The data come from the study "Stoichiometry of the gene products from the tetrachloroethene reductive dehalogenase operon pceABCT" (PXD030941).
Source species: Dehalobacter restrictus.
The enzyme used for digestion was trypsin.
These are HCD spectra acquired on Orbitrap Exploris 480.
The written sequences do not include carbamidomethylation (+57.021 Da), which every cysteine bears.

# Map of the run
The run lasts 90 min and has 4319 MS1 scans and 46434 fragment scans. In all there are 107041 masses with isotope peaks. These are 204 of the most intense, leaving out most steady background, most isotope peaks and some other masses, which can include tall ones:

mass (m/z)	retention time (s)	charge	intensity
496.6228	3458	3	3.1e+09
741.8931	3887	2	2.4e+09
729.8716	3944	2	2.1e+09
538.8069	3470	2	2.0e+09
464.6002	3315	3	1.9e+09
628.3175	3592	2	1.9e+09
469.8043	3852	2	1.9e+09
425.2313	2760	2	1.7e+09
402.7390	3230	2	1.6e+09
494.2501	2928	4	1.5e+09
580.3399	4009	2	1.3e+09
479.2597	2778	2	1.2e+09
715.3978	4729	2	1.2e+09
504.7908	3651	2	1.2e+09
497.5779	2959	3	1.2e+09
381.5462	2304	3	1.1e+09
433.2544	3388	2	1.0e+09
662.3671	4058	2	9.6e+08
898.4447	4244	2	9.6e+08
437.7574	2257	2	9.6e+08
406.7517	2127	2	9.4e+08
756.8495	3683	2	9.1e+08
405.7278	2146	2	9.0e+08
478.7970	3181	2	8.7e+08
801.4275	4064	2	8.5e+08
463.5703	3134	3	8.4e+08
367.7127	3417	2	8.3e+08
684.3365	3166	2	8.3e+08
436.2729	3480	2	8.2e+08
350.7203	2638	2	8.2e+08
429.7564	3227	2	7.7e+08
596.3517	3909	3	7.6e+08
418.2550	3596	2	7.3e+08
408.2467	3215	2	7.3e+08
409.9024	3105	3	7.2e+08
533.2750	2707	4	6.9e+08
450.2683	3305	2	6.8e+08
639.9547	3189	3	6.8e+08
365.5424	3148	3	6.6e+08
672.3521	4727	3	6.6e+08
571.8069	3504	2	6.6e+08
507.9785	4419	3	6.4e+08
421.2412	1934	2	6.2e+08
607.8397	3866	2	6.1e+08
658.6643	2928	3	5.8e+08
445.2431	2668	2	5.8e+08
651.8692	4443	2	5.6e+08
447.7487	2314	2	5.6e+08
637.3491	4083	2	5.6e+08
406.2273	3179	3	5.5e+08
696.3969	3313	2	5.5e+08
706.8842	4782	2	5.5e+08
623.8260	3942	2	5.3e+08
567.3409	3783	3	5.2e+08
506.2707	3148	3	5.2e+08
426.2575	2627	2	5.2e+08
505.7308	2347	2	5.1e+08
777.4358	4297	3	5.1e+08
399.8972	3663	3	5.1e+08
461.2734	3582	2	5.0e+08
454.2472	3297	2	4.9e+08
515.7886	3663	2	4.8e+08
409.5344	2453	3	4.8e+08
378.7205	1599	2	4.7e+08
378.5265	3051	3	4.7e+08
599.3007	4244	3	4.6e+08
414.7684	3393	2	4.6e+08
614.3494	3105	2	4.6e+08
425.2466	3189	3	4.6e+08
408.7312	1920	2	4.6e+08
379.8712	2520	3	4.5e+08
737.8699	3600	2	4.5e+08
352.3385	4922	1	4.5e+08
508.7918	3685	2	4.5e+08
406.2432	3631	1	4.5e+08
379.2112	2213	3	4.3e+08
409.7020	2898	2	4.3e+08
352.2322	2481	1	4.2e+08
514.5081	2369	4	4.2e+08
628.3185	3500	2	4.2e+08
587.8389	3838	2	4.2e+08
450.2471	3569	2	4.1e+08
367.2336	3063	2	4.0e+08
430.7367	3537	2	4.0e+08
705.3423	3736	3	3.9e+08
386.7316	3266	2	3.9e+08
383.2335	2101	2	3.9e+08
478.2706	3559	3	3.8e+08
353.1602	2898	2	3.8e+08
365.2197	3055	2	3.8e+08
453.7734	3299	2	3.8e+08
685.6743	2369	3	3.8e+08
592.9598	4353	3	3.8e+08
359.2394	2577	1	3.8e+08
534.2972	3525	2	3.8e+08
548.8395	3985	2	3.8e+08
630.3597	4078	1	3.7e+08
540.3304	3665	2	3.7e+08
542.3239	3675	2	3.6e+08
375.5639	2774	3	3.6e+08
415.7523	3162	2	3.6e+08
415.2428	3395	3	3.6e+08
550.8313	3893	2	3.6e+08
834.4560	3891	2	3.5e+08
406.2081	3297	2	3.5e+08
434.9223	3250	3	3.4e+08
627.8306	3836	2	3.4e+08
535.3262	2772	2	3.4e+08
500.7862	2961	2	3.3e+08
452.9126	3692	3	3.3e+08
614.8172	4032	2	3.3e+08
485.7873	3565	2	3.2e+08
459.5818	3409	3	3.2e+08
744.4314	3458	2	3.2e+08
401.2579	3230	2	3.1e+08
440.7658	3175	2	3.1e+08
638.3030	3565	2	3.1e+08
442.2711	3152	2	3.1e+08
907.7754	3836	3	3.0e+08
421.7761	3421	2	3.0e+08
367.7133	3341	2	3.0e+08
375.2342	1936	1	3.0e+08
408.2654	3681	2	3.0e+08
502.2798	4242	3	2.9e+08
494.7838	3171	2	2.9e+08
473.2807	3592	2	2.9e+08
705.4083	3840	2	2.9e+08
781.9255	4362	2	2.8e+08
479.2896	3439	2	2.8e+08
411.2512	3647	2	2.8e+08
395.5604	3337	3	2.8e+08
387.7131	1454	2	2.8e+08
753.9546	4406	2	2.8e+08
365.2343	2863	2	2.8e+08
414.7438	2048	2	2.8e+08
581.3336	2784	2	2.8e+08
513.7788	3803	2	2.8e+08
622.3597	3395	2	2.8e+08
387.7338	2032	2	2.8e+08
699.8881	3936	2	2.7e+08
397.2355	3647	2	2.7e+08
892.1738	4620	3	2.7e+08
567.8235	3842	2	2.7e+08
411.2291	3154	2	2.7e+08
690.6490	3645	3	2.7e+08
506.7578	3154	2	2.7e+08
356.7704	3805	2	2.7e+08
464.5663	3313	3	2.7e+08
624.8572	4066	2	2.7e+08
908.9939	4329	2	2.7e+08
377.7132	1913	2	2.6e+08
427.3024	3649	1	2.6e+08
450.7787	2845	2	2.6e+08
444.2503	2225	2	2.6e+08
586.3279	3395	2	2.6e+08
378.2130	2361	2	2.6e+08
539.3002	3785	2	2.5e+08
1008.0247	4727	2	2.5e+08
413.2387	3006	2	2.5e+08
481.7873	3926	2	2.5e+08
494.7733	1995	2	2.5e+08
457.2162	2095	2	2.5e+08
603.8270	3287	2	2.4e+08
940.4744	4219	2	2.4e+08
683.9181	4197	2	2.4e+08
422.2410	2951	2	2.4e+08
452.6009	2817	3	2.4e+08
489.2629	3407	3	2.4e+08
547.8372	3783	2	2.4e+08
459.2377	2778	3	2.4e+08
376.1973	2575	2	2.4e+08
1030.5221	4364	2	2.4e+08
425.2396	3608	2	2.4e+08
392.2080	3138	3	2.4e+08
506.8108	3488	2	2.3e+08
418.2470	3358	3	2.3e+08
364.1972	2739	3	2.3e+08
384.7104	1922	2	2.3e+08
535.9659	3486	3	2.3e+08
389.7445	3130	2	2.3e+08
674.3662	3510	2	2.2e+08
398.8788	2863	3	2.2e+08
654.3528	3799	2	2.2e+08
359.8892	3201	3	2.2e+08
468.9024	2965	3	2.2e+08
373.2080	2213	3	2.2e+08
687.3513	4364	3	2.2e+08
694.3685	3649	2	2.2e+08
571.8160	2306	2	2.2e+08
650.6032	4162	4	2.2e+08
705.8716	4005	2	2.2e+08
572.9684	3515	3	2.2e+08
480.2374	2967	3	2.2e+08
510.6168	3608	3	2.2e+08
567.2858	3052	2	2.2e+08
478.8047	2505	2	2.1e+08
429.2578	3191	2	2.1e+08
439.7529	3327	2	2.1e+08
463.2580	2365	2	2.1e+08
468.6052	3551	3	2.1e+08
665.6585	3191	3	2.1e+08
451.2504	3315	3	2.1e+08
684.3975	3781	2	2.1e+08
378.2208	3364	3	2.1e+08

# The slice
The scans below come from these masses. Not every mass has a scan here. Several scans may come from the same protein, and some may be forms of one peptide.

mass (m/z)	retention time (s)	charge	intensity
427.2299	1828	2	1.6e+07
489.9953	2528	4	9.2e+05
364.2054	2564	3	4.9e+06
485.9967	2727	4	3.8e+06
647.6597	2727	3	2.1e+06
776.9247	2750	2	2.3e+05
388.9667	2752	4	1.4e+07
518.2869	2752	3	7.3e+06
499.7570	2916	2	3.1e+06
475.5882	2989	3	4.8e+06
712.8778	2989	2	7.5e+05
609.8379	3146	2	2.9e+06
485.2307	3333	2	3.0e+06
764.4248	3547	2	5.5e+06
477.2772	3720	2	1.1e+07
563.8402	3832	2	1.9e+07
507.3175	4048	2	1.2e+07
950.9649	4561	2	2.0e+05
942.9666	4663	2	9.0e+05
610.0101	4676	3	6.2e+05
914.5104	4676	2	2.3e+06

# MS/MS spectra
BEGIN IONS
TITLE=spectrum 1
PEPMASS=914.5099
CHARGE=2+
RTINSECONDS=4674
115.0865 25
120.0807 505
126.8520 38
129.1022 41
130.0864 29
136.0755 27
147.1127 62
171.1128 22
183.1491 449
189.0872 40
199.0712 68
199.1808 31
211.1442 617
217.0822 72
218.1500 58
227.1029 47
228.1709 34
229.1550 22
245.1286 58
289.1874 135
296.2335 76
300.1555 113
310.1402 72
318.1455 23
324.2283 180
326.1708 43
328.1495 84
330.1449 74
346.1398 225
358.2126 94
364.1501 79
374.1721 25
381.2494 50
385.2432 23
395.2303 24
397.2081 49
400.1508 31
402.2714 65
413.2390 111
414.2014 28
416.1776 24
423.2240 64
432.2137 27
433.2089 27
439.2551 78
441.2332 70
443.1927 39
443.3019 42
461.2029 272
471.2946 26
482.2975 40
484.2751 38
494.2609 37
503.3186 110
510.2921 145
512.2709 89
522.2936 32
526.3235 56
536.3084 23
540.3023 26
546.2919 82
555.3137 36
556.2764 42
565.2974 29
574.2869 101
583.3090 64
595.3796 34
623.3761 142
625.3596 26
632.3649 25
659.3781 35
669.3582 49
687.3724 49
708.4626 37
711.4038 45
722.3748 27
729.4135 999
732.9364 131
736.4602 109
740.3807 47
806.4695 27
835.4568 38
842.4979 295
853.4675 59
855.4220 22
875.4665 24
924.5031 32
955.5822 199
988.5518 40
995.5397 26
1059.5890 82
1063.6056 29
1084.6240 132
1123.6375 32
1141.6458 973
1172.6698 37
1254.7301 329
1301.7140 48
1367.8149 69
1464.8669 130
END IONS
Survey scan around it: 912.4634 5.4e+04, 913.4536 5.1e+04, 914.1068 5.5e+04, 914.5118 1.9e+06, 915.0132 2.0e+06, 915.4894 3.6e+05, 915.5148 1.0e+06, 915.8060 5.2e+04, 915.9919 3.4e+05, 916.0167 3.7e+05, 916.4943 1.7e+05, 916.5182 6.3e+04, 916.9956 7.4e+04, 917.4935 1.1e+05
Fragment assignments: 147.1127: y1, 218.1500: y2, 289.1874: y3, 402.2714: y4, 503.3186: y5, 632.3649: y6, 729.4135: y7, 842.4979: y8, 955.5822: y9, 1084.6240: y10, 1141.6458: y11, 1254.7301: y12, 1367.8149: y13, 1464.8669: y14, 732.9364: y14^2, 806.4695: y15^2, 217.0822: b2, 364.1501: b3, 461.2029: b4, 574.2869: b5, 687.3724: b6, 129.1022: y1-H2O, 130.0864: y1-NH3, 385.2432: y4-NH3, 711.4038: y7-H2O, 413.2390: y8-NH3^2, 1123.6375: y11-H2O, 199.0712: b2-H2O, 346.1398: b3-H2O, 443.1927: b4-H2O, 556.2764: b5-H2O, 669.3582: b6-H2O, 855.4220: b8-H2O, 189.0872: a2, 433.2089: a4, 546.2919: a5, 659.3781: a6, 171.1128: int. IG, 183.1491: int. PL-CO, 211.1442: int. PL, 227.1029: int. PE, 245.1286: int. FP, 300.1555: int. IGE, 310.1402: int. PET-H2O, 324.2283: int. PLI, 328.1495: int. PET, 358.2126: int. FPL, 381.2494: int. PLIG, 441.2332: int. LPET, 471.2946: int. FPLI, 510.2921: int. PLIGE, 512.2709: int. PETIA, 583.3090: int. PETIAA, 623.3761: int. PLIGEL, 120.0807: Imm-F
Putative peptide: DTFPLIGELLPETIAAK
P(correct): 99%
Other candidates: none in contention

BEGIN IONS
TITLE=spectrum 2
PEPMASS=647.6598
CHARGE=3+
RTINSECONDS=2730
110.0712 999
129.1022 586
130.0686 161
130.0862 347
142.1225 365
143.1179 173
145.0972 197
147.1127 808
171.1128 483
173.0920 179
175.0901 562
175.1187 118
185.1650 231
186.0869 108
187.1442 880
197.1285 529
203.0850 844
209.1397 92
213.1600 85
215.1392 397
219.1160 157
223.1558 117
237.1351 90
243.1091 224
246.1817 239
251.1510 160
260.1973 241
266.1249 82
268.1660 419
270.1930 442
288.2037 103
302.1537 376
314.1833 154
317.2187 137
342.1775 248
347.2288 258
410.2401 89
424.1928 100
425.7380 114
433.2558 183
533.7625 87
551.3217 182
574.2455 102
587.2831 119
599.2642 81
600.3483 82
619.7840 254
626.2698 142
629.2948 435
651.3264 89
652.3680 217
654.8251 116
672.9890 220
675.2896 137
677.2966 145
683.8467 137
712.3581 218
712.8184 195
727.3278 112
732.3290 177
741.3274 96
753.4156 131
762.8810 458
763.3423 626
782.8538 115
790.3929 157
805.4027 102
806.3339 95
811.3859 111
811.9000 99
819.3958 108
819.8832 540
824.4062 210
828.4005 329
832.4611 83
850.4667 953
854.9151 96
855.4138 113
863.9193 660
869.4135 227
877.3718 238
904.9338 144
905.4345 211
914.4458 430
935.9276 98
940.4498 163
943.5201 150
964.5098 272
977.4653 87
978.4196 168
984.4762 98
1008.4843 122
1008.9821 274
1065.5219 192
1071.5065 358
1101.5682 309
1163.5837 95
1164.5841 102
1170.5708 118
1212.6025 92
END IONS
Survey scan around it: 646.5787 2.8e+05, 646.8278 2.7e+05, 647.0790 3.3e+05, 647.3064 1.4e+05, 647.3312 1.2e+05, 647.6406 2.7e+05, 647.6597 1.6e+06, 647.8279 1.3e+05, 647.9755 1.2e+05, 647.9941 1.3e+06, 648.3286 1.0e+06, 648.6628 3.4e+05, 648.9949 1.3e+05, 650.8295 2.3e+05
Fragment assignments: 147.1127: y1, 246.1817: y2, 347.2288: y3, 551.3217: y5, 652.3680: y6, 753.4156: y7, 850.4667: y8, 425.7380: y8^2, 964.5098: y9, 1101.5682: y10, 683.8467: y12^2, 762.8810: y14^2, 828.4005: y15^2, 863.9193: y16^2, 914.4458: y17^2, 215.1392: b2, 977.4653: b9, 129.1022: y1-H2O, 130.0862: y1-NH3, 832.4611: y8-H2O, 1212.6025: y11-NH3, 819.3958: y15-H2O^2, 819.8832: y15-NH3^2, 854.9151: y16-H2O^2, 855.4138: y16-NH3^2, 905.4345: y17-H2O^2, 197.1285: b2-H2O, 268.1660: b3-H2O, 187.1442: a2, 145.0972: int. TA-CO, 173.0920: int. TA, 175.0901: int. AM-CO, 203.0850: int. AM, 266.1249: int. HQ, 424.1928: int. TGHQ, 110.0712: Imm-H
Putative peptide: ITAMTGHQHNPTTGFTVK
P(correct): 99%
Other candidates: none in contention
Probably co-isolated: LGANVIHEQASGVHVSGHGSQEELK, charge 4, m/z 646.58; its peaks: 171.1128: b2, 260.1973: y2, 790.3929: y7, 984.4762: y9, 1071.5065: y10, 1170.5708: y11

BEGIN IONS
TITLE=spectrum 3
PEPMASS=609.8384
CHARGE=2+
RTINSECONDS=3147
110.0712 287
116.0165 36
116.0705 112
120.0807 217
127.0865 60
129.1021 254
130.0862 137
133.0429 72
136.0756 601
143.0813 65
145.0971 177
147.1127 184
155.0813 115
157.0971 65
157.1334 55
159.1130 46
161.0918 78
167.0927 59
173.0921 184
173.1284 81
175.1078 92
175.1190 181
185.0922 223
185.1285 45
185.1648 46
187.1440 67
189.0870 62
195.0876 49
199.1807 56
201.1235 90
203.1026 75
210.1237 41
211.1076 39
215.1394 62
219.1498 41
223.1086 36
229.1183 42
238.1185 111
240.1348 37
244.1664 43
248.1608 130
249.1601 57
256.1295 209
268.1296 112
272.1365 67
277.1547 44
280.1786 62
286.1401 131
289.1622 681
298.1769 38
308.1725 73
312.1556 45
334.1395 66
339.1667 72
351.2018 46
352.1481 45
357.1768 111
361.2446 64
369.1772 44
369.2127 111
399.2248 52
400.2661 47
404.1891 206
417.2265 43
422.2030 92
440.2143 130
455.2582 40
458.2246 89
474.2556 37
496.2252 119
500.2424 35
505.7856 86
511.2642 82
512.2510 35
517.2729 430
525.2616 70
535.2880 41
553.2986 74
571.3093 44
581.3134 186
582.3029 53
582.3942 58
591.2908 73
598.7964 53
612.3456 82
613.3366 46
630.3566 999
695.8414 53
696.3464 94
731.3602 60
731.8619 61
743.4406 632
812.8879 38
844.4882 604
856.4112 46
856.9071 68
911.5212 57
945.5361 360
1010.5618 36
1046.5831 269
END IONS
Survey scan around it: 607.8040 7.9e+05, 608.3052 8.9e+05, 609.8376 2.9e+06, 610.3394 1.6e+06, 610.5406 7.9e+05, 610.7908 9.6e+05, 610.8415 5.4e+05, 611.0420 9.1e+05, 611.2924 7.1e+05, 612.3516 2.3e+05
Fragment assignments: 175.1190: y1, 289.1622: y2, 404.1891: y3, 517.2729: y4, 630.3566: y5, 743.4406: y6, 844.4882: y7, 945.5361: y8, 1046.5831: y9, 173.0921: b2, 272.1365: y2-NH3, 500.2424: y4-NH3, 612.3456: y5-H2O, 613.3366: y5-NH3, 155.0813: b2-H2O, 256.1295: b3-H2O, 357.1768: b4-H2O, 458.2246: b5-H2O, 571.3093: b6-H2O, 145.0971: a2, 175.1078: int. TT-CO, 185.0922: int. TT-H2O, 187.1440: int. TI-CO, 201.1235: int. LD-CO, 203.1026: int. TT, 215.1394: int. TI, 229.1183: int. LD
Putative peptide: ATTTTIILDNR
P(correct): 99%
Other candidates: none in contention

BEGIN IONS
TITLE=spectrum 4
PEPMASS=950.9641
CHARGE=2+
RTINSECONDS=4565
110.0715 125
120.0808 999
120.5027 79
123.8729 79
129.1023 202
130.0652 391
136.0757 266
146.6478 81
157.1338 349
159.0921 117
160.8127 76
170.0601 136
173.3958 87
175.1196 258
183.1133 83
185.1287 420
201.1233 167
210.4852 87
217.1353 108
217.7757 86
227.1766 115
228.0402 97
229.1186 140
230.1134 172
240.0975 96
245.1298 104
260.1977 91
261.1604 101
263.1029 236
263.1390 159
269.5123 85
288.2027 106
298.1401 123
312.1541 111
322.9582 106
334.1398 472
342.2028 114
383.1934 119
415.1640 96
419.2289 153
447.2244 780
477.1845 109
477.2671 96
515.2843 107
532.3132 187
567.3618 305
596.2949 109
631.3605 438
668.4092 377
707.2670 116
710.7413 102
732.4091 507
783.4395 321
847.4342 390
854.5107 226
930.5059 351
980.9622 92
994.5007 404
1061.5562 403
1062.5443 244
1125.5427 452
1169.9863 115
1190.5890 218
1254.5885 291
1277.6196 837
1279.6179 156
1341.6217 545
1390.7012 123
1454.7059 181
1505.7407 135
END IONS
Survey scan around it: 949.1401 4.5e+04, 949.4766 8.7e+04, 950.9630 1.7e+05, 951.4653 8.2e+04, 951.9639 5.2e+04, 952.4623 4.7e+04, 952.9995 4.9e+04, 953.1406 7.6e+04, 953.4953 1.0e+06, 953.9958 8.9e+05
Fragment assignments: 175.1196: y1, 288.2027: y2, 631.3605: y5, 732.4091: y6, 847.4342: y7, 994.5007: y8, 1125.5427: y9, 1254.5885: y10, 1341.6217: y11, 1454.7059: y12, 185.1287: b2, 447.2244: b4, 567.3618: y5-CH4SO, 668.4092: y6-CH4SO, 783.4395: y7-CH4SO, 930.5059: y8-CH4SO, 1190.5890: y10-CH4SO, 1277.6196: y11-CH4SO, 1390.7012: y12-CH4SO, 1505.7407: y13-CH4SO, 157.1338: a2, 419.2289: a4, 334.1398: int. AFD, 120.0808: Imm-F
Putative peptide: LAFDISEMFDTPVM(ox)LR
P(correct): 99%
Other candidates: none in contention

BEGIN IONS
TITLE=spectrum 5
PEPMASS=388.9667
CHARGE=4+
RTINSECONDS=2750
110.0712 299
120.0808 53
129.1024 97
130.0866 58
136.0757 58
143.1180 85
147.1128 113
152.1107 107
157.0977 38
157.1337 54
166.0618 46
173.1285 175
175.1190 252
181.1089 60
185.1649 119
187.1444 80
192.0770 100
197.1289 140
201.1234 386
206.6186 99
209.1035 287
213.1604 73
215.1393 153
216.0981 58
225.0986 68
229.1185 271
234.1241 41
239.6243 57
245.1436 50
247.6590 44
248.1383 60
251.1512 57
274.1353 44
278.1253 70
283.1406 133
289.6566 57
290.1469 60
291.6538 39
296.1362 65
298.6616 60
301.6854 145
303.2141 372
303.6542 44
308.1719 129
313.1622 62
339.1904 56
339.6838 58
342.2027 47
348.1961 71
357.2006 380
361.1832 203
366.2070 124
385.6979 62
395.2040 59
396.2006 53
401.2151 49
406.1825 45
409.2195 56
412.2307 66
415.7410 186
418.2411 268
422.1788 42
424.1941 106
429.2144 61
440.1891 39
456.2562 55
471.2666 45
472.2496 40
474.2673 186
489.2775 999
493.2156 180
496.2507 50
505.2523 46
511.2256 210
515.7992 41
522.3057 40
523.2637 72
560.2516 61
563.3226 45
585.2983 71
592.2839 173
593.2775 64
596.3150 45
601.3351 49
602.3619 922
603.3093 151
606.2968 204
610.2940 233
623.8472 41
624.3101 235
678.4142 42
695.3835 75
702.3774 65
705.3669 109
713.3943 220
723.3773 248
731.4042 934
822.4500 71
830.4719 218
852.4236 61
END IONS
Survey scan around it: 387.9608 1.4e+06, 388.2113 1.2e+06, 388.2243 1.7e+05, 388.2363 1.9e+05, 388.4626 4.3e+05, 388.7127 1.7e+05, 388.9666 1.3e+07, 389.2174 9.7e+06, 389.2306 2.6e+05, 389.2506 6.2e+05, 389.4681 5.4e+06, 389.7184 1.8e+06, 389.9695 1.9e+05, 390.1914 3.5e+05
Fragment assignments: 147.1128: y1, 303.2141: y2, 152.1107: y2^2, 418.2411: y3, 489.2775: y4, 245.1436: y4^2, 602.3619: y5, 301.6854: y5^2, 731.4042: y6, 366.2070: y6^2, 830.4719: y7, 415.7410: y7^2, 515.7992: y9^2, 308.1719: b3, 395.2040: b4, 523.2637: b5, 610.2940: b6, 723.3773: b7, 822.4500: b8, 129.1024: y1-H2O, 130.0866: y1-NH3, 401.2151: y3-NH3, 471.2666: y4-H2O, 472.2496: y4-NH3, 713.3943: y6-H2O, 357.2006: y6-H2O^2, 505.2523: b5-H2O, 592.2839: b6-H2O, 705.3669: b7-H2O, 143.1180: a2, 695.3835: a7, 173.1285: int. SL-CO, 181.1089: int. AH-CO, 185.1649: int. LV-CO, 201.1234: int. SL, 209.1035: int. AH, 213.1604: int. LV, 216.0981: int. SQ, 225.0986: int. HS, 229.1185: int. VE, 278.1253: int. AHS-H2O, 296.1362: int. AHS, 342.2027: int. LVE, 424.1941: int. AHSQ, 440.1891: int. HSQS, 456.2562: int. LADR, 110.0712: Imm-H
Putative peptide: VAHSQSLVELADRK
P(correct): 99%
Other candidates: none in contention

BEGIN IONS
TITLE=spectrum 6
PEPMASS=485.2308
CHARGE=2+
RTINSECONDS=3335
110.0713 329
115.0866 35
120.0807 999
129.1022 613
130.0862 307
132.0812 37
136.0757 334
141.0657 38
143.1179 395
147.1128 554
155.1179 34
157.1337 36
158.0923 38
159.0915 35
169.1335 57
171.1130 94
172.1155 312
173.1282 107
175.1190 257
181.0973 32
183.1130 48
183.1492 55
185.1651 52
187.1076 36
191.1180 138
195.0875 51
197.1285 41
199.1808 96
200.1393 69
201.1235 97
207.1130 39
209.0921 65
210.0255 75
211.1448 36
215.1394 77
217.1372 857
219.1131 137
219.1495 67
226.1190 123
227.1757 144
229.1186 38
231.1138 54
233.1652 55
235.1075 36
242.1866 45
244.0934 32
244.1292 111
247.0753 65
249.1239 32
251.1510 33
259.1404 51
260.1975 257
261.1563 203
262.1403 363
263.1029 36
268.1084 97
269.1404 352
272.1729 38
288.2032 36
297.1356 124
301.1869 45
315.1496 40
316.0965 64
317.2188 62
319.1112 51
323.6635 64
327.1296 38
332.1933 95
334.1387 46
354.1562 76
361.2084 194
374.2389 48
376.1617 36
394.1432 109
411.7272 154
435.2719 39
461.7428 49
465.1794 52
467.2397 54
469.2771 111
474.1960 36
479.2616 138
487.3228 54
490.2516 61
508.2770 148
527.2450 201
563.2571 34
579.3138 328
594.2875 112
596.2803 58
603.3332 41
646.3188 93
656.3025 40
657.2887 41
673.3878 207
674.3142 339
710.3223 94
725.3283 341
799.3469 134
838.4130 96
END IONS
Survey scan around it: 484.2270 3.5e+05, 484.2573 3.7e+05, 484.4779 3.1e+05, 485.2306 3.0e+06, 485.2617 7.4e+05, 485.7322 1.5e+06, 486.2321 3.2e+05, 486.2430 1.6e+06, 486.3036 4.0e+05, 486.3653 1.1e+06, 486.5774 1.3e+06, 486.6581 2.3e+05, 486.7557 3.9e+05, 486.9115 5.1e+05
Fragment assignments: 147.1128: y1, 261.1563: y2, 332.1933: y3, 479.2616: y4, 594.2875: y5, 725.3283: y6, 838.4130: y7, 129.1022: y1-H2O, 130.0862: y1-NH3, 244.1292: y2-NH3, 217.1372: a2, 334.1387: int. DFA, 394.1432: int. MDF, 465.1794: int. MDFA, 120.0807: Imm-F
Putative peptide: MIMDFANK
P(correct): 99%
Other candidates: none in contention

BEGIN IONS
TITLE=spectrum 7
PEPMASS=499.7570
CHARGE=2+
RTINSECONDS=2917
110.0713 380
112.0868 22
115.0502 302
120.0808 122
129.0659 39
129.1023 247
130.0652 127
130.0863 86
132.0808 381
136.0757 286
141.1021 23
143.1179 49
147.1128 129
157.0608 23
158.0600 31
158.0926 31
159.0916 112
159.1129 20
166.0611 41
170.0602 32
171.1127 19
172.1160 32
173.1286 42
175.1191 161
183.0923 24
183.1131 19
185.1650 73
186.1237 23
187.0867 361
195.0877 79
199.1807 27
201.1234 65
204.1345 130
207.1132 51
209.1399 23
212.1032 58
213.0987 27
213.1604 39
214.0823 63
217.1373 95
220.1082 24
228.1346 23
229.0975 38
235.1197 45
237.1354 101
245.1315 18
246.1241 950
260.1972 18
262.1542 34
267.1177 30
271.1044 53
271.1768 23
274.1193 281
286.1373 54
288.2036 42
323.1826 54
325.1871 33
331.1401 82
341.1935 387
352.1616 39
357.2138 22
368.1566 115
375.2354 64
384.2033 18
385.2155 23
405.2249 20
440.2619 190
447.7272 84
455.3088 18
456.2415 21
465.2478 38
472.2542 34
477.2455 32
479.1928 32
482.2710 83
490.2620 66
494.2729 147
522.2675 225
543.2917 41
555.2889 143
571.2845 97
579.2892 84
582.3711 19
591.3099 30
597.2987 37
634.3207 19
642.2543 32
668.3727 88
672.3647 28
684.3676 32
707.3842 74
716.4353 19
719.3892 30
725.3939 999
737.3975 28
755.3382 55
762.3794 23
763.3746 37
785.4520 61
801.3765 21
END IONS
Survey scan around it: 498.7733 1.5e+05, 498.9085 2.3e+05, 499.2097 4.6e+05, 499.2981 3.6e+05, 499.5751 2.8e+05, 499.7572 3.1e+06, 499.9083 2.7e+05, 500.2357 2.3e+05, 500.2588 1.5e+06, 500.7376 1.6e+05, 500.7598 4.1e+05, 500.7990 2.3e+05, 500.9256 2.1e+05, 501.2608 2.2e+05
Fragment assignments: 147.1128: y1, 204.1345: y2, 341.1935: y3, 440.2619: y4, 555.2889: y5, 668.3727: y6, 725.3939: y7, 456.2415: y8^2, 274.1193: b2, 331.1401: b3, 129.1023: y1-H2O, 130.0863: y1-NH3, 186.1237: y2-H2O, 323.1826: y3-H2O, 707.3842: y7-H2O, 447.7272: y8-NH3^2, 246.1241: a2, 143.1179: int. GL-CO, 171.1127: int. GL, 195.0877: int. HG, 209.1399: int. VH-CO, 237.1354: int. VH, 286.1373: int. GLD, 352.1616: int. DVH, 465.2478: int. LDVH, 110.0713: Imm-H, 159.0916: Imm-W
Putative peptide: SWGLDVHGK
P(correct): 99%
Other candidates: none in contention

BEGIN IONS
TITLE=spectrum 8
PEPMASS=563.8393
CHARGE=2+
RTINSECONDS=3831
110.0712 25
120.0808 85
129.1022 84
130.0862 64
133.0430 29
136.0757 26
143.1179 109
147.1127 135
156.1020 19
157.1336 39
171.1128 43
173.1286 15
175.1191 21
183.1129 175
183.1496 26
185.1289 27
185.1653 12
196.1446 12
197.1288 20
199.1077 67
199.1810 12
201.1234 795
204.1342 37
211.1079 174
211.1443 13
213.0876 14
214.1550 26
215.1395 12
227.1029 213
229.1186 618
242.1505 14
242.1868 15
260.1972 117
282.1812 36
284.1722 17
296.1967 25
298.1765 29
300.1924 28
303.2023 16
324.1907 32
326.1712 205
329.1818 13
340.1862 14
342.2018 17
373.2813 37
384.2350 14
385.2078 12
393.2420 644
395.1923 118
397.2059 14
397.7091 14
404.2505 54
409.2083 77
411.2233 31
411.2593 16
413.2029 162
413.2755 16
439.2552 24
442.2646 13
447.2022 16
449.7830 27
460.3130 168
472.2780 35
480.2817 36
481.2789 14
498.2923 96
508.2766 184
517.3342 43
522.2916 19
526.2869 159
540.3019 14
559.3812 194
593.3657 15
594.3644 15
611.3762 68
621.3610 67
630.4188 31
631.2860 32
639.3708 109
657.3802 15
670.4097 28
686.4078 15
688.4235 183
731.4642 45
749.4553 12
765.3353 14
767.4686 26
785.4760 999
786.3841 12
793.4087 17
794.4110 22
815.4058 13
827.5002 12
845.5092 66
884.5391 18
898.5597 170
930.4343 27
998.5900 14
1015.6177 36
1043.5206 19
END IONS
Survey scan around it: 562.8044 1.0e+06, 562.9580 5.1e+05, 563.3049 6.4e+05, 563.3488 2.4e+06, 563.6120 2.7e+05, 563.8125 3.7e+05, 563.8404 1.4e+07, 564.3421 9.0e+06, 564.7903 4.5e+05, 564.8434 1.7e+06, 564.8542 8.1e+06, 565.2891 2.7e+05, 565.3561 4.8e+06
Fragment assignments: 147.1127: y1, 260.1972: y2, 373.2813: y3, 460.3130: y4, 559.3812: y5, 688.4235: y6, 785.4760: y7, 393.2420: y7^2, 898.5597: y8, 449.7830: y8^2, 229.1186: b2, 342.2018: b3, 439.2552: b4, 129.1022: y1-H2O, 130.0862: y1-NH3, 242.1868: y2-H2O, 670.4097: y6-H2O, 767.4686: y7-H2O, 384.2350: y7-H2O^2, 211.1079: b2-H2O, 324.1907: b3-H2O, 201.1234: a2, 411.2593: a4, 183.1496: int. LP-CO, 199.1077: int. PE-CO, 211.1443: int. LP, 227.1029: int. PE, 282.1812: int. VSI-H2O, 300.1924: int. VSI, 326.1712: int. PEV, 340.1862: int. LPE, 413.2029: int. PEVS, 413.2755: int. VSIL, 526.2869: int. PEVSI, 639.3708: int. PEVSIL
Putative peptide: EVLPEVSILK
P(correct): 99%
Other candidates: none in contention

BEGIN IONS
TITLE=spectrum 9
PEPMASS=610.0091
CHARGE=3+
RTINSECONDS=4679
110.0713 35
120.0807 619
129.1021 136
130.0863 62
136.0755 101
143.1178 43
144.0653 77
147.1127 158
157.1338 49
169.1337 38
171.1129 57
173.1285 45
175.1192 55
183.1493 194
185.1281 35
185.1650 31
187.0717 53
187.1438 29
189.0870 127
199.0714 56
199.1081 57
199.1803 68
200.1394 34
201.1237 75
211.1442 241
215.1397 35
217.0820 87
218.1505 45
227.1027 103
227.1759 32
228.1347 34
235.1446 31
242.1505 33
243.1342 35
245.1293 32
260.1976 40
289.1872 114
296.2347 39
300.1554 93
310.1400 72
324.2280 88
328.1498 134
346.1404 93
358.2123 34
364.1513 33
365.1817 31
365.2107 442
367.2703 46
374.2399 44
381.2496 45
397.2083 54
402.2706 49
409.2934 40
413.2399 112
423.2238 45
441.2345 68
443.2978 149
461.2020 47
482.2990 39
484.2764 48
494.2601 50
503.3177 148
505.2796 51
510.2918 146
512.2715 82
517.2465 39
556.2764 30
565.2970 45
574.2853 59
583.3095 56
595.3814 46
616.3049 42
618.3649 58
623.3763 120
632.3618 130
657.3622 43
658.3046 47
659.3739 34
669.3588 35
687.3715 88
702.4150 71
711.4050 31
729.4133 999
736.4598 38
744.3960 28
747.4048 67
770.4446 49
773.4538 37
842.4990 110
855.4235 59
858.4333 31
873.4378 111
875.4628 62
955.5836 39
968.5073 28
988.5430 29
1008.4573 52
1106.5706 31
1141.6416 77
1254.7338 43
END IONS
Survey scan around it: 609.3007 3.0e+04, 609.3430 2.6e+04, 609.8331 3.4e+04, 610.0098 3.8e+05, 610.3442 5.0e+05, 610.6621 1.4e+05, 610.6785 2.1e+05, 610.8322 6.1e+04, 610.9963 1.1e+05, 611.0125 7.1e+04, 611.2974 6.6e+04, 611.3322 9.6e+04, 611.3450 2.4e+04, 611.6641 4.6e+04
The same neutral mass as scan 1, at another charge and at about the same time. The peaks in common include scan 1's y4, y5, y6, y7, y8, y9, y11 and y12.
Fragment assignments: 147.1127: y1, 218.1505: y2, 289.1872: y3, 402.2706: y4, 503.3177: y5, 632.3618: y6, 729.4133: y7, 365.2107: y7^2, 842.4990: y8, 955.5836: y9, 1141.6416: y11, 1254.7338: y12, 217.0820: b2, 364.1513: b3, 461.2020: b4, 574.2853: b5, 687.3715: b6, 744.3960: b7, 873.4378: b8, 129.1021: y1-H2O, 130.0863: y1-NH3, 200.1394: y2-H2O, 201.1237: y2-NH3, 711.4050: y7-H2O, 413.2399: y8-NH3^2, 199.0714: b2-H2O, 346.1404: b3-H2O, 556.2764: b5-H2O, 669.3588: b6-H2O, 855.4235: b8-H2O, 968.5073: b9-H2O, 189.0870: a2, 659.3739: a6, 143.1178: int. IG-CO, 157.1338: int. IA-CO, 171.1129: int. IG, 183.1493: int. PL-CO, 185.1281: int. IA, 187.0717: int. GE, 187.1438: int. TI-CO, 199.1081: int. PE-CO, 199.1803: int. LI-CO, 211.1442: int. PL, 215.1397: int. TI, 227.1027: int. PE, 227.1759: int. LI, 243.1342: int. EL, 245.1293: int. FP, 300.1554: int. IGE, 310.1400: int. PET-H2O, 324.2280: int. PLI, 328.1498: int. PET, 358.2123: int. FPL, 381.2496: int. PLIG, 441.2345: int. LPET, 510.2918: int. PLIGE, 512.2715: int. PETIA, 583.3095: int. PETIAA, 623.3763: int. PLIGEL, 120.0807: Imm-F
Putative peptide: DTFPLIGELLPETIAAK
P(correct): 99%
Other candidates: none in contention

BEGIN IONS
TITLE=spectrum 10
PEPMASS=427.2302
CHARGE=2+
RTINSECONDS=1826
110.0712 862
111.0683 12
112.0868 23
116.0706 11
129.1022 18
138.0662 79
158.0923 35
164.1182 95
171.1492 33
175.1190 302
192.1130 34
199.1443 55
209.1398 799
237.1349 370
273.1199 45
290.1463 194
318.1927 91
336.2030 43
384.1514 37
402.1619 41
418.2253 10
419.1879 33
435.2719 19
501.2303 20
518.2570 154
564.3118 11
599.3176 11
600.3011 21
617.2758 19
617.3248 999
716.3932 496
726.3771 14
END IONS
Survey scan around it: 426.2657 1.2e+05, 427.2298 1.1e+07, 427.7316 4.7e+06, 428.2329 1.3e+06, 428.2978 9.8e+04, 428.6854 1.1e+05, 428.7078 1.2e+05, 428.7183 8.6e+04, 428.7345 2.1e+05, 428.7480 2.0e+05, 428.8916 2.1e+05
Fragment assignments: 175.1190: y1, 290.1463: y2, 419.1879: y3, 518.2570: y4, 617.3248: y5, 716.3932: y6, 237.1349: b2, 336.2030: b3, 435.2719: b4, 564.3118: b5, 158.0923: y1-NH3, 273.1199: y2-NH3, 402.1619: y3-NH3, 501.2303: y4-NH3, 599.3176: y5-H2O, 600.3011: y5-NH3, 318.1927: b3-H2O, 209.1398: a2, 418.2253: precursor-H2O^2, 171.1492: int. VV-CO, 199.1443: int. VV, 110.0712: Imm-H, 112.0868: Imm-R-NH3
Putative peptide: HVVVEDR
P(correct): 99%
Other candidates: none in contention

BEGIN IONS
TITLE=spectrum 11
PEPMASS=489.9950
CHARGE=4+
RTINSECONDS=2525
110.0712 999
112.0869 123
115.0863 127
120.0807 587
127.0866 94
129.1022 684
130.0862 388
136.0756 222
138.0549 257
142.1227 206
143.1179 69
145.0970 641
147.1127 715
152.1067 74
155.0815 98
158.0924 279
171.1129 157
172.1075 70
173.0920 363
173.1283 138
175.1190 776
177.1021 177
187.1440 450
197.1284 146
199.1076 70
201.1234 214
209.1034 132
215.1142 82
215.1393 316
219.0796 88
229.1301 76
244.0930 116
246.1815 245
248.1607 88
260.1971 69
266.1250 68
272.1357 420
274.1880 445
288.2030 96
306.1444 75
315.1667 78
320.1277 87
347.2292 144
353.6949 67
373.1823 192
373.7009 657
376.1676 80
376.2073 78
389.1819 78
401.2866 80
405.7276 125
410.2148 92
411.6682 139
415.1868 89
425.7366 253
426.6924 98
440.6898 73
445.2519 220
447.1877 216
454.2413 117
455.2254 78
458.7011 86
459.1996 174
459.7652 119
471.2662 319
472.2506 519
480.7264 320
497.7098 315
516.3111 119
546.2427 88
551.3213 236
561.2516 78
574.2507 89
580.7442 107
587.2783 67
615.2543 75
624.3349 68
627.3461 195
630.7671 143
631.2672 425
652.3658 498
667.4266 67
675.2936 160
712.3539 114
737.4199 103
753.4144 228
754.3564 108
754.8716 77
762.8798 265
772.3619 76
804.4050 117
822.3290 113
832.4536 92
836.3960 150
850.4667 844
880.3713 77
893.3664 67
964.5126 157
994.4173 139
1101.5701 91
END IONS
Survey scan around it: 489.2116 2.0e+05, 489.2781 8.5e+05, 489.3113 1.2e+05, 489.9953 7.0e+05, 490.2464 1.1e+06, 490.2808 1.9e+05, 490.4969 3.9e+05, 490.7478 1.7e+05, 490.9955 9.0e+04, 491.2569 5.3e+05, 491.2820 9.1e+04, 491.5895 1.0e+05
Against scan 2, this peptide measures about 15.99 Da heavier. The peaks in common include scan 2's y5, y6, y7, y8, y8^2, y9, y10 and y14^2. Shifted by that mass, divided by the ion's charge: scan 2's y15^2 to 836.3960.
Fragment assignments: 147.1127: y1, 246.1815: y2, 347.2292: y3, 551.3213: y5, 652.3658: y6, 753.4144: y7, 850.4667: y8, 425.7366: y8^2, 964.5126: y9, 1101.5701: y10, 712.3539: y13^2, 762.8798: y14^2, 836.3960: y15^2, 215.1393: b2, 129.1022: y1-H2O, 130.0862: y1-NH3, 832.4536: y8-H2O, 804.4050: y15-CH4SO^2, 197.1284: b2-H2O, 187.1440: a2, 306.1444: int. TGF, 320.1277: int. TAM(ox), 110.0712: Imm-H, 120.0807: Imm-F
Putative peptide: ITAM(ox)TGHQHNPTTGFTVK
P(correct): 99%
Other candidates: none in contention

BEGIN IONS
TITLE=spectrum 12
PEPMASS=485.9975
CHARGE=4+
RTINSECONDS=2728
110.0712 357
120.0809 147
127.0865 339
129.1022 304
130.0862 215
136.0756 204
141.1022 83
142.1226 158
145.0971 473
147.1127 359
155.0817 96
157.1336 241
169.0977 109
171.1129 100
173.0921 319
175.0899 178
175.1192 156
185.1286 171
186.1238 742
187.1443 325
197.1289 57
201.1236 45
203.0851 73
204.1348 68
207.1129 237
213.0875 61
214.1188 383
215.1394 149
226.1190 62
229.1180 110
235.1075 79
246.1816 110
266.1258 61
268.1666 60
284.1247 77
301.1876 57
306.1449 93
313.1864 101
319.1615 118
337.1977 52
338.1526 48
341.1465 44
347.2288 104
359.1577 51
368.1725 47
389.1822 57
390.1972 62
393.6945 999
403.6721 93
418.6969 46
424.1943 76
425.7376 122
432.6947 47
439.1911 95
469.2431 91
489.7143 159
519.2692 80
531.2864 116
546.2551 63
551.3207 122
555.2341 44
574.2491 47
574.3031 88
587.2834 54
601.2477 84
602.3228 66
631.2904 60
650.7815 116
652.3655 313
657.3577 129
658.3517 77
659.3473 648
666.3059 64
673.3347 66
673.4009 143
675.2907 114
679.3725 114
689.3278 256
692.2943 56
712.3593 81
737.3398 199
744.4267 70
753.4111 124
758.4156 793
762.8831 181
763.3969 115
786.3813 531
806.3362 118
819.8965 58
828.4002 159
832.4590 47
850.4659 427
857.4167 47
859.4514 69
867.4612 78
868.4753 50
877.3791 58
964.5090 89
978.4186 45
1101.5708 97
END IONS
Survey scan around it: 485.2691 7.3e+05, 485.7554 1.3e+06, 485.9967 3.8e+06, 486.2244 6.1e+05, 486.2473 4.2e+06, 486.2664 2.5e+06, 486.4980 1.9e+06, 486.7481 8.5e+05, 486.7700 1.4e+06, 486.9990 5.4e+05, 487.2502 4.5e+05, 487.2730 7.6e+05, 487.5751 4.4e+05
Same neutral mass as scan 2, at another charge and at about the same time. The peaks in common include scan 2's y6, y7, y8, y8^2, y9, y10, y14^2 and y15^2.
Fragment assignments: 147.1127: y1, 246.1816: y2, 347.2288: y3, 551.3207: y5, 652.3655: y6, 753.4111: y7, 850.4659: y8, 425.7376: y8^2, 964.5090: y9, 1101.5708: y10, 712.3593: y13^2, 762.8831: y14^2, 828.4002: y15^2, 215.1394: b2, 546.2551: b10^2, 129.1022: y1-H2O, 130.0862: y1-NH3, 832.4590: y8-H2O, 819.8965: y15-NH3^2, 197.1289: b2-H2O, 268.1666: b3-H2O, 187.1443: a2, 306.1449: int. TGF, 424.1943: int. TGHQ, 110.0712: Imm-H, 120.0809: Imm-F
Putative peptide: ITAMTGHQHNPTTGFTVK
P(correct): 99%
Other candidates: none in contention

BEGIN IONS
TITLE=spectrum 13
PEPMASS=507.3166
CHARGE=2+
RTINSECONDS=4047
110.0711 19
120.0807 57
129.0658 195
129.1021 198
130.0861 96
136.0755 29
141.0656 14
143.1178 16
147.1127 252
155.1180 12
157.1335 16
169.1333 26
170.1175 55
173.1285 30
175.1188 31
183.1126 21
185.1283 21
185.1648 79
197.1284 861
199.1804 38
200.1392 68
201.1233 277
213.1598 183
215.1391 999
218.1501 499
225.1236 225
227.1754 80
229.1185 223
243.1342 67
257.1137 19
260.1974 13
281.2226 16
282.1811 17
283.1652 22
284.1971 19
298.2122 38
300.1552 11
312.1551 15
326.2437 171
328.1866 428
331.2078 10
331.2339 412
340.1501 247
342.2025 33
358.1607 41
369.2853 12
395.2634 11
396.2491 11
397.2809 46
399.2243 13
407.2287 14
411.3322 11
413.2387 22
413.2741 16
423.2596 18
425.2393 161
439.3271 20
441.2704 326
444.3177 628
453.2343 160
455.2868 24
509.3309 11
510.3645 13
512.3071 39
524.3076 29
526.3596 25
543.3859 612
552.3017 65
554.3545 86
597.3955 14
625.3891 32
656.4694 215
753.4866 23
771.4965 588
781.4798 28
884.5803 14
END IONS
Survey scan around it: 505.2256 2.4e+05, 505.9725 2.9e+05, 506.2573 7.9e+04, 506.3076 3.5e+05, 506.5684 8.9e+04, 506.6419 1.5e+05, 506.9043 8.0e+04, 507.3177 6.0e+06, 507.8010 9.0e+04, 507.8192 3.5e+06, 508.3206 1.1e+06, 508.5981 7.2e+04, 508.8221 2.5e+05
Fragment assignments: 147.1127: y1, 218.1501: y2, 331.2339: y3, 444.3177: y4, 543.3859: y5, 656.4694: y6, 771.4965: y7, 884.5803: y8, 243.1342: b2, 358.1607: b3, 129.1021: y1-H2O, 130.0861: y1-NH3, 200.1392: y2-H2O, 201.1233: y2-NH3, 526.3596: y5-NH3, 753.4866: y7-H2O, 225.1236: b2-H2O, 340.1501: b3-H2O, 453.2343: b4-H2O, 552.3017: b5-H2O, 215.1391: a2, 157.1335: int. LA-CO, 185.1283: int. LA, 185.1648: int. LV-CO, 199.1804: int. LL-CO, 213.1598: int. LV, 227.1754: int. LL, 229.1185: int. ID, 298.2122: int. LLA, 326.2437: int. LVL, 328.1866: int. DLV, 342.2025: int. IDL, 397.2809: int. VLLA, 439.3271: int. LVLL, 441.2704: int. IDLV
Putative peptide: EIDLVLLAK
P(correct): 99%
Other candidates: none in contention

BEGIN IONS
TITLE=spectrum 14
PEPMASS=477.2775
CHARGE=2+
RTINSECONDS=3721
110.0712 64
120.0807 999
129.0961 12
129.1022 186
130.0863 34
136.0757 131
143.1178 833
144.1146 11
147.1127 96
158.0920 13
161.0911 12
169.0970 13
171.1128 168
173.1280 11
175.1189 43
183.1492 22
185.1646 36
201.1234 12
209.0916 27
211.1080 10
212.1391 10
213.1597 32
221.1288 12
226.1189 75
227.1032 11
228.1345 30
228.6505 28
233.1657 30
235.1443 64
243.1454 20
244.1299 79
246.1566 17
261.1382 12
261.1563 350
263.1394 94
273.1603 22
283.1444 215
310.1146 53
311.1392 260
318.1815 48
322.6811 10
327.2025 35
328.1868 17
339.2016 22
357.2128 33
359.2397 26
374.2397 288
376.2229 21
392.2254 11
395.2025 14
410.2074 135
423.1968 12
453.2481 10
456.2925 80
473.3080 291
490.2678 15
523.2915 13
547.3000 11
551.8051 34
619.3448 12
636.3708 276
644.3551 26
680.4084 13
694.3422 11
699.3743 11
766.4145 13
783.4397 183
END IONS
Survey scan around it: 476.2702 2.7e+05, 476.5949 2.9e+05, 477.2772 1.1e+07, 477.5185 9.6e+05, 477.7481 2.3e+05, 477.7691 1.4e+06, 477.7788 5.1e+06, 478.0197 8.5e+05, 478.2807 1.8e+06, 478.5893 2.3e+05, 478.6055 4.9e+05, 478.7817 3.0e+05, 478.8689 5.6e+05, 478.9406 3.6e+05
Fragment assignments: 147.1127: y1, 261.1563: y2, 374.2397: y3, 473.3080: y4, 636.3708: y5, 783.4397: y6, 392.2254: y6^2, 171.1128: b2, 318.1815: b3, 129.1022: y1-H2O, 130.0863: y1-NH3, 243.1454: y2-H2O, 244.1299: y2-NH3, 357.2128: y3-NH3, 619.3448: y5-NH3, 766.4145: y6-NH3, 143.1178: a2, 185.1646: int. VL-CO, 213.1597: int. VL, 228.1345: int. LN, 235.1443: int. YV-CO, 263.1394: int. YV, 283.1444: int. FY-CO, 311.1392: int. FY, 327.2025: int. VLN, 376.2229: int. YVL, 410.2074: int. FYV, 490.2678: int. YVLN, 523.2915: int. LFYV, 120.0807: Imm-F, 136.0757: Imm-Y
Putative peptide: GLFYVLNK
P(correct): 95%
Other candidates: none in contention

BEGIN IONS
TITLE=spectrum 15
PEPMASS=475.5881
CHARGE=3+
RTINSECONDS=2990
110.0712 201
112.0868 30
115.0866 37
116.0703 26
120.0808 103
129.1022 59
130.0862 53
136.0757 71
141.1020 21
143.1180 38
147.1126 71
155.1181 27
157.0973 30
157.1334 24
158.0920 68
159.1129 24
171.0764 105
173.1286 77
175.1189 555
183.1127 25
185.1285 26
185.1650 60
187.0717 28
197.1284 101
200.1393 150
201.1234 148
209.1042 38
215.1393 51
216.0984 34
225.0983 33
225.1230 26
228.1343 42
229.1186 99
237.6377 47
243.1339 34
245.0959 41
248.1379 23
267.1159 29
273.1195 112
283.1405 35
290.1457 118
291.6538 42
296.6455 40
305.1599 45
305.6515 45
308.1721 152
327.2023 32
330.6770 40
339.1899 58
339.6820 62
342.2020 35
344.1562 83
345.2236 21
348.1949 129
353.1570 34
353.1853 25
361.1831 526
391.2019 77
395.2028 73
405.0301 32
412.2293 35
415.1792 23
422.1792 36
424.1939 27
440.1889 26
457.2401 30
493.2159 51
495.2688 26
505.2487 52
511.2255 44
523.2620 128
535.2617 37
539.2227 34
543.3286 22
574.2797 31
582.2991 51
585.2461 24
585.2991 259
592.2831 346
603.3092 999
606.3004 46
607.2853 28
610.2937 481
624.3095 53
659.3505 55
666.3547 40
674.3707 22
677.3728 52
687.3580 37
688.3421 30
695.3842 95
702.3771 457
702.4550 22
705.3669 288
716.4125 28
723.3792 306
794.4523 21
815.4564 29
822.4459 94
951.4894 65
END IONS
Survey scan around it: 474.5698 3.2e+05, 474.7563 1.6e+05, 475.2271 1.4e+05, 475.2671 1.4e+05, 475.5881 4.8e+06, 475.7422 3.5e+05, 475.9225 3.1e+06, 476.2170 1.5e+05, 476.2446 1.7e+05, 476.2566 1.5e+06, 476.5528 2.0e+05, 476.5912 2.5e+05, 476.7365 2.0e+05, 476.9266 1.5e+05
Relative to scan 5, the neutral mass is about 128.10 Da lighter. The peaks in common include that scan's b3, b4, b5, b6, b7 and b8. Moved by the same mass, divided by the ion's charge: scan 5's y2 to 175.1189 (y1 here), y3 to 290.1457 (y2 here), y4 to 361.1831 (y3 here), y5^2 to 237.6377 (y4^2 here), y6 to 603.3092 (y5 here).
Fragment assignments: 175.1189: y1, 290.1457: y2, 361.1831: y3, 237.6377: y4^2, 603.3092: y5, 702.3771: y6, 815.4564: y7, 308.1721: b3, 395.2028: b4, 523.2620: b5, 610.2937: b6, 305.6515: b6^2, 723.3792: b7, 822.4459: b8, 951.4894: b9, 158.0920: y1-NH3, 273.1195: y2-NH3, 344.1562: y3-NH3, 457.2401: y4-NH3, 585.2991: y5-H2O, 505.2487: b5-H2O, 592.2831: b6-H2O, 296.6455: b6-H2O^2, 705.3669: b7-H2O, 353.1853: b7-H2O^2, 143.1180: a2, 495.2688: a5, 582.2991: a6, 695.3842: a7, 794.4523: a8, 157.1334: int. LA-CO, 173.1286: int. SL-CO, 183.1127: int. SL-H2O, 185.1285: int. LA, 187.0717: int. AD, 201.1234: int. SL, 209.1042: int. AH, 215.1393: int. EL-CO, 216.0984: int. SQ, 225.0983: int. HS, 225.1230: int. EL-H2O, 229.1186: int. VE, 243.1339: int. EL, 342.2020: int. LVE, 353.1570: int. HSQ, 424.1939: int. AHSQ, 440.1889: int. HSQS, 110.0712: Imm-H, 112.0868: Imm-R-NH3
Putative peptide: VAHSQSLVELADR
P(correct): 99%
Other candidates: none in contention

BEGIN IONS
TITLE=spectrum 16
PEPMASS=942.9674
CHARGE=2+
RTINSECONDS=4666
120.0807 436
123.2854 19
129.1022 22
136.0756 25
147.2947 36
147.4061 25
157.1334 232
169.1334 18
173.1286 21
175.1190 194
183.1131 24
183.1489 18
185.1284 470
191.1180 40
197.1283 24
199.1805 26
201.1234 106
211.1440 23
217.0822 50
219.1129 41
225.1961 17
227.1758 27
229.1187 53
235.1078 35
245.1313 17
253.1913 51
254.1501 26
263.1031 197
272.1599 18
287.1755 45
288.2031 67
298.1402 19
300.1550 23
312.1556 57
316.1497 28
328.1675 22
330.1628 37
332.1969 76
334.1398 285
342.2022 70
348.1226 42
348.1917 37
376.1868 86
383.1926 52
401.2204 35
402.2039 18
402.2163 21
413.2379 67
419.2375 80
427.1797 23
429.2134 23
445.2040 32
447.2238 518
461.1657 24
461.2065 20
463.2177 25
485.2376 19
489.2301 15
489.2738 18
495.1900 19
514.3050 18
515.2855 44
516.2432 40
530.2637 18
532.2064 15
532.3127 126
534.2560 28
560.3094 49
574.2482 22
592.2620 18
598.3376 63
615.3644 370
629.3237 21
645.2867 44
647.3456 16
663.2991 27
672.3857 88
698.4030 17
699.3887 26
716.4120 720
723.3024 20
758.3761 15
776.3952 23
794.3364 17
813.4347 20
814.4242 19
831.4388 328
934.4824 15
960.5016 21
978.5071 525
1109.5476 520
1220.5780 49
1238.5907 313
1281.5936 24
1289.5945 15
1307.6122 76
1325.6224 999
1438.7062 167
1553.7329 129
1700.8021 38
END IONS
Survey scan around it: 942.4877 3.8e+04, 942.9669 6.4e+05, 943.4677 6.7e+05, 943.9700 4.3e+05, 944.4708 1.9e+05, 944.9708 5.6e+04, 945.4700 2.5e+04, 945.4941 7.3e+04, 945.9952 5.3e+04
Compared with scan 4, the neutral mass is about 15.99 Da lighter. Recurring here: that scan's b2, b4, y1 and y2. Moved by the same mass: that scan's y5 to 615.3644, y6 to 716.4120, y7 to 831.4388, y8 to 978.5071, y9 to 1109.5476.
Fragment assignments: 175.1190: y1, 288.2031: y2, 615.3644: y5, 716.4120: y6, 831.4388: y7, 978.5071: y8, 1109.5476: y9, 1238.5907: y10, 1325.6224: y11, 1438.7062: y12, 1553.7329: y13, 1700.8021: y14, 185.1284: b2, 332.1969: b3, 447.2238: b4, 560.3094: b5, 647.3456: b6, 402.2163: y3-NH3, 598.3376: y5-NH3, 698.4030: y6-H2O, 699.3887: y6-NH3, 813.4347: y7-H2O, 960.5016: y8-H2O, 1220.5780: y10-H2O, 1307.6122: y11-H2O, 429.2134: b4-H2O, 629.3237: b6-H2O, 758.3761: b7-H2O, 157.1334: a2, 532.3127: a5, 169.1334: int. PV-CO, 173.1286: int. IS-CO, 183.1131: int. IS-H2O, 191.1180: int. AF-CO, 197.1283: int. PV, 201.1234: int. IS, 217.0822: int. SE, 219.1129: int. AF, 229.1187: int. DI, 235.1078: int. FD-CO, 245.1313: int. ML, 263.1031: int. FD, 298.1402: int. DIS-H2O, 316.1497: int. DIS, 328.1675: int. PVM, 334.1398: int. AFD, 348.1226: int. SEM, 376.1868: int. FDI, 461.2065: int. ISEM, 463.2177: int. FDIS, 495.1900: int. SEMF, 120.0807: Imm-F
Putative peptide: LAFDISEMFDTPVMLR
P(correct): 99%
Other candidates: none in contention

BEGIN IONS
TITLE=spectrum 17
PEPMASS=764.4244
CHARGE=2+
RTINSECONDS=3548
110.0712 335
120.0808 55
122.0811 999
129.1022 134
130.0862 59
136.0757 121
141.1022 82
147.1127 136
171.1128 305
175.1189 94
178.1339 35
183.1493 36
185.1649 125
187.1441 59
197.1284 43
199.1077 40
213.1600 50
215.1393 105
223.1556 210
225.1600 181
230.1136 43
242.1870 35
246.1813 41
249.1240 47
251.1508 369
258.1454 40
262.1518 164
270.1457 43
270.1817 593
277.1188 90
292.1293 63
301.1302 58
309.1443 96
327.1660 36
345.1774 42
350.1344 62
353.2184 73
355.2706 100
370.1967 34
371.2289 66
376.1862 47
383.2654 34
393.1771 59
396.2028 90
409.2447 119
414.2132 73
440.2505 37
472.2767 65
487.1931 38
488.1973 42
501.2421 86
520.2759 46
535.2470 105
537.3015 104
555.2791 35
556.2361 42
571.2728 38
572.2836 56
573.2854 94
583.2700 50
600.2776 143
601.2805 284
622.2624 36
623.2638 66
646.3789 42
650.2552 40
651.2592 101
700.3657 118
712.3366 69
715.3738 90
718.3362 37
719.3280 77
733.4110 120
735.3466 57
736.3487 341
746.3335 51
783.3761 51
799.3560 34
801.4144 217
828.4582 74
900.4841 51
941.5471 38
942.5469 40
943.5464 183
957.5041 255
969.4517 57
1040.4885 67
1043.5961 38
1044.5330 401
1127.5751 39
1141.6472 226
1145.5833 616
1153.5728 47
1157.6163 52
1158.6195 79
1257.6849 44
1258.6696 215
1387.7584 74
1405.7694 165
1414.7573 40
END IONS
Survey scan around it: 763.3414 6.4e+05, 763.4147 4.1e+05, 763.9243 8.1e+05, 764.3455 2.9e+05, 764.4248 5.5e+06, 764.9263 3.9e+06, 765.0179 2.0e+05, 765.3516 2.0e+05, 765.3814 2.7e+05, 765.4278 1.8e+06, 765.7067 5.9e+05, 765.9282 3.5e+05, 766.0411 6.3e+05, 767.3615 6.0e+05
Fragment assignments: 147.1127: y1, 246.1813: y2, 409.2447: y3, 537.3015: y4, 700.3657: y5, 801.4144: y6, 900.4841: y7, 957.5041: y8, 1044.5330: y9, 1145.5833: y10, 1258.6696: y11, 1414.7573: y13, 171.1128: b2, 270.1817: b3, 383.2654: b4, 129.1022: y1-H2O, 130.0862: y1-NH3, 520.2759: y4-NH3, 1127.5751: y10-H2O, 242.1870: a3, 355.2706: a4, 258.1454: int. GVT, 345.1774: int. TSGV, 371.2289: int. GVIT, 393.1771: int. TYQ, 556.2361: int. TYQY, 136.0757: Imm-Y
Putative peptide: IGVITSGVTYQYVK
P(correct): 99%
Other candidates: none in contention

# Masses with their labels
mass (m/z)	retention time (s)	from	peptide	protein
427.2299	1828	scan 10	HVVVEDR	iorA
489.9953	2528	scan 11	ITAM(ox)TGHQHNPTTGFTVK	iorA
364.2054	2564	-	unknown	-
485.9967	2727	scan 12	ITAMTGHQHNPTTGFTVK	iorA
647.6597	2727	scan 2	ITAMTGHQHNPTTGFTVK	iorA
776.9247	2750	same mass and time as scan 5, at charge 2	VAHSQSLVELADRK	iorA
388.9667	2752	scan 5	VAHSQSLVELADRK	iorA
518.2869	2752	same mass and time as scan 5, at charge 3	VAHSQSLVELADRK	iorA
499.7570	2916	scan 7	SWGLDVHGK	iorA
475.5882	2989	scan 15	VAHSQSLVELADR	iorA
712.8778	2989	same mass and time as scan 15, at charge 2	VAHSQSLVELADR	iorA
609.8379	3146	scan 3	ATTTTIILDNR	iorA
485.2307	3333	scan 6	MIMDFANK	iorA
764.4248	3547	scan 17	IGVITSGVTYQYVK	iorA
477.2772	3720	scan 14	GLFYVLNK	iorA
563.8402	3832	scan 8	EVLPEVSILK	iorA
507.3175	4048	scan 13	EIDLVLLAK	iorA
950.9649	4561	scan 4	LAFDISEMFDTPVM(ox)LR	iorA
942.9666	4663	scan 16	LAFDISEMFDTPVMLR	iorA
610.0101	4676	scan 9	DTFPLIGELLPETIAAK	iorA
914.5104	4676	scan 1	DTFPLIGELLPETIAAK	iorA

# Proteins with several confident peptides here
- Scans 1, 2, 3, 4, 5, 6, 7, 8, 9, 10, 11, 12, 13, 14, 15, 16 and 17: 13 peptides of Indolepyruvate oxidoreductase subunit IorA (iorA, A0A857DFS6). These scans cover residues 142-157, 162-175, 200-206, 229-252, 263-270, 290-315, 353-360, 436-464 and 470-478 of its 587 residues.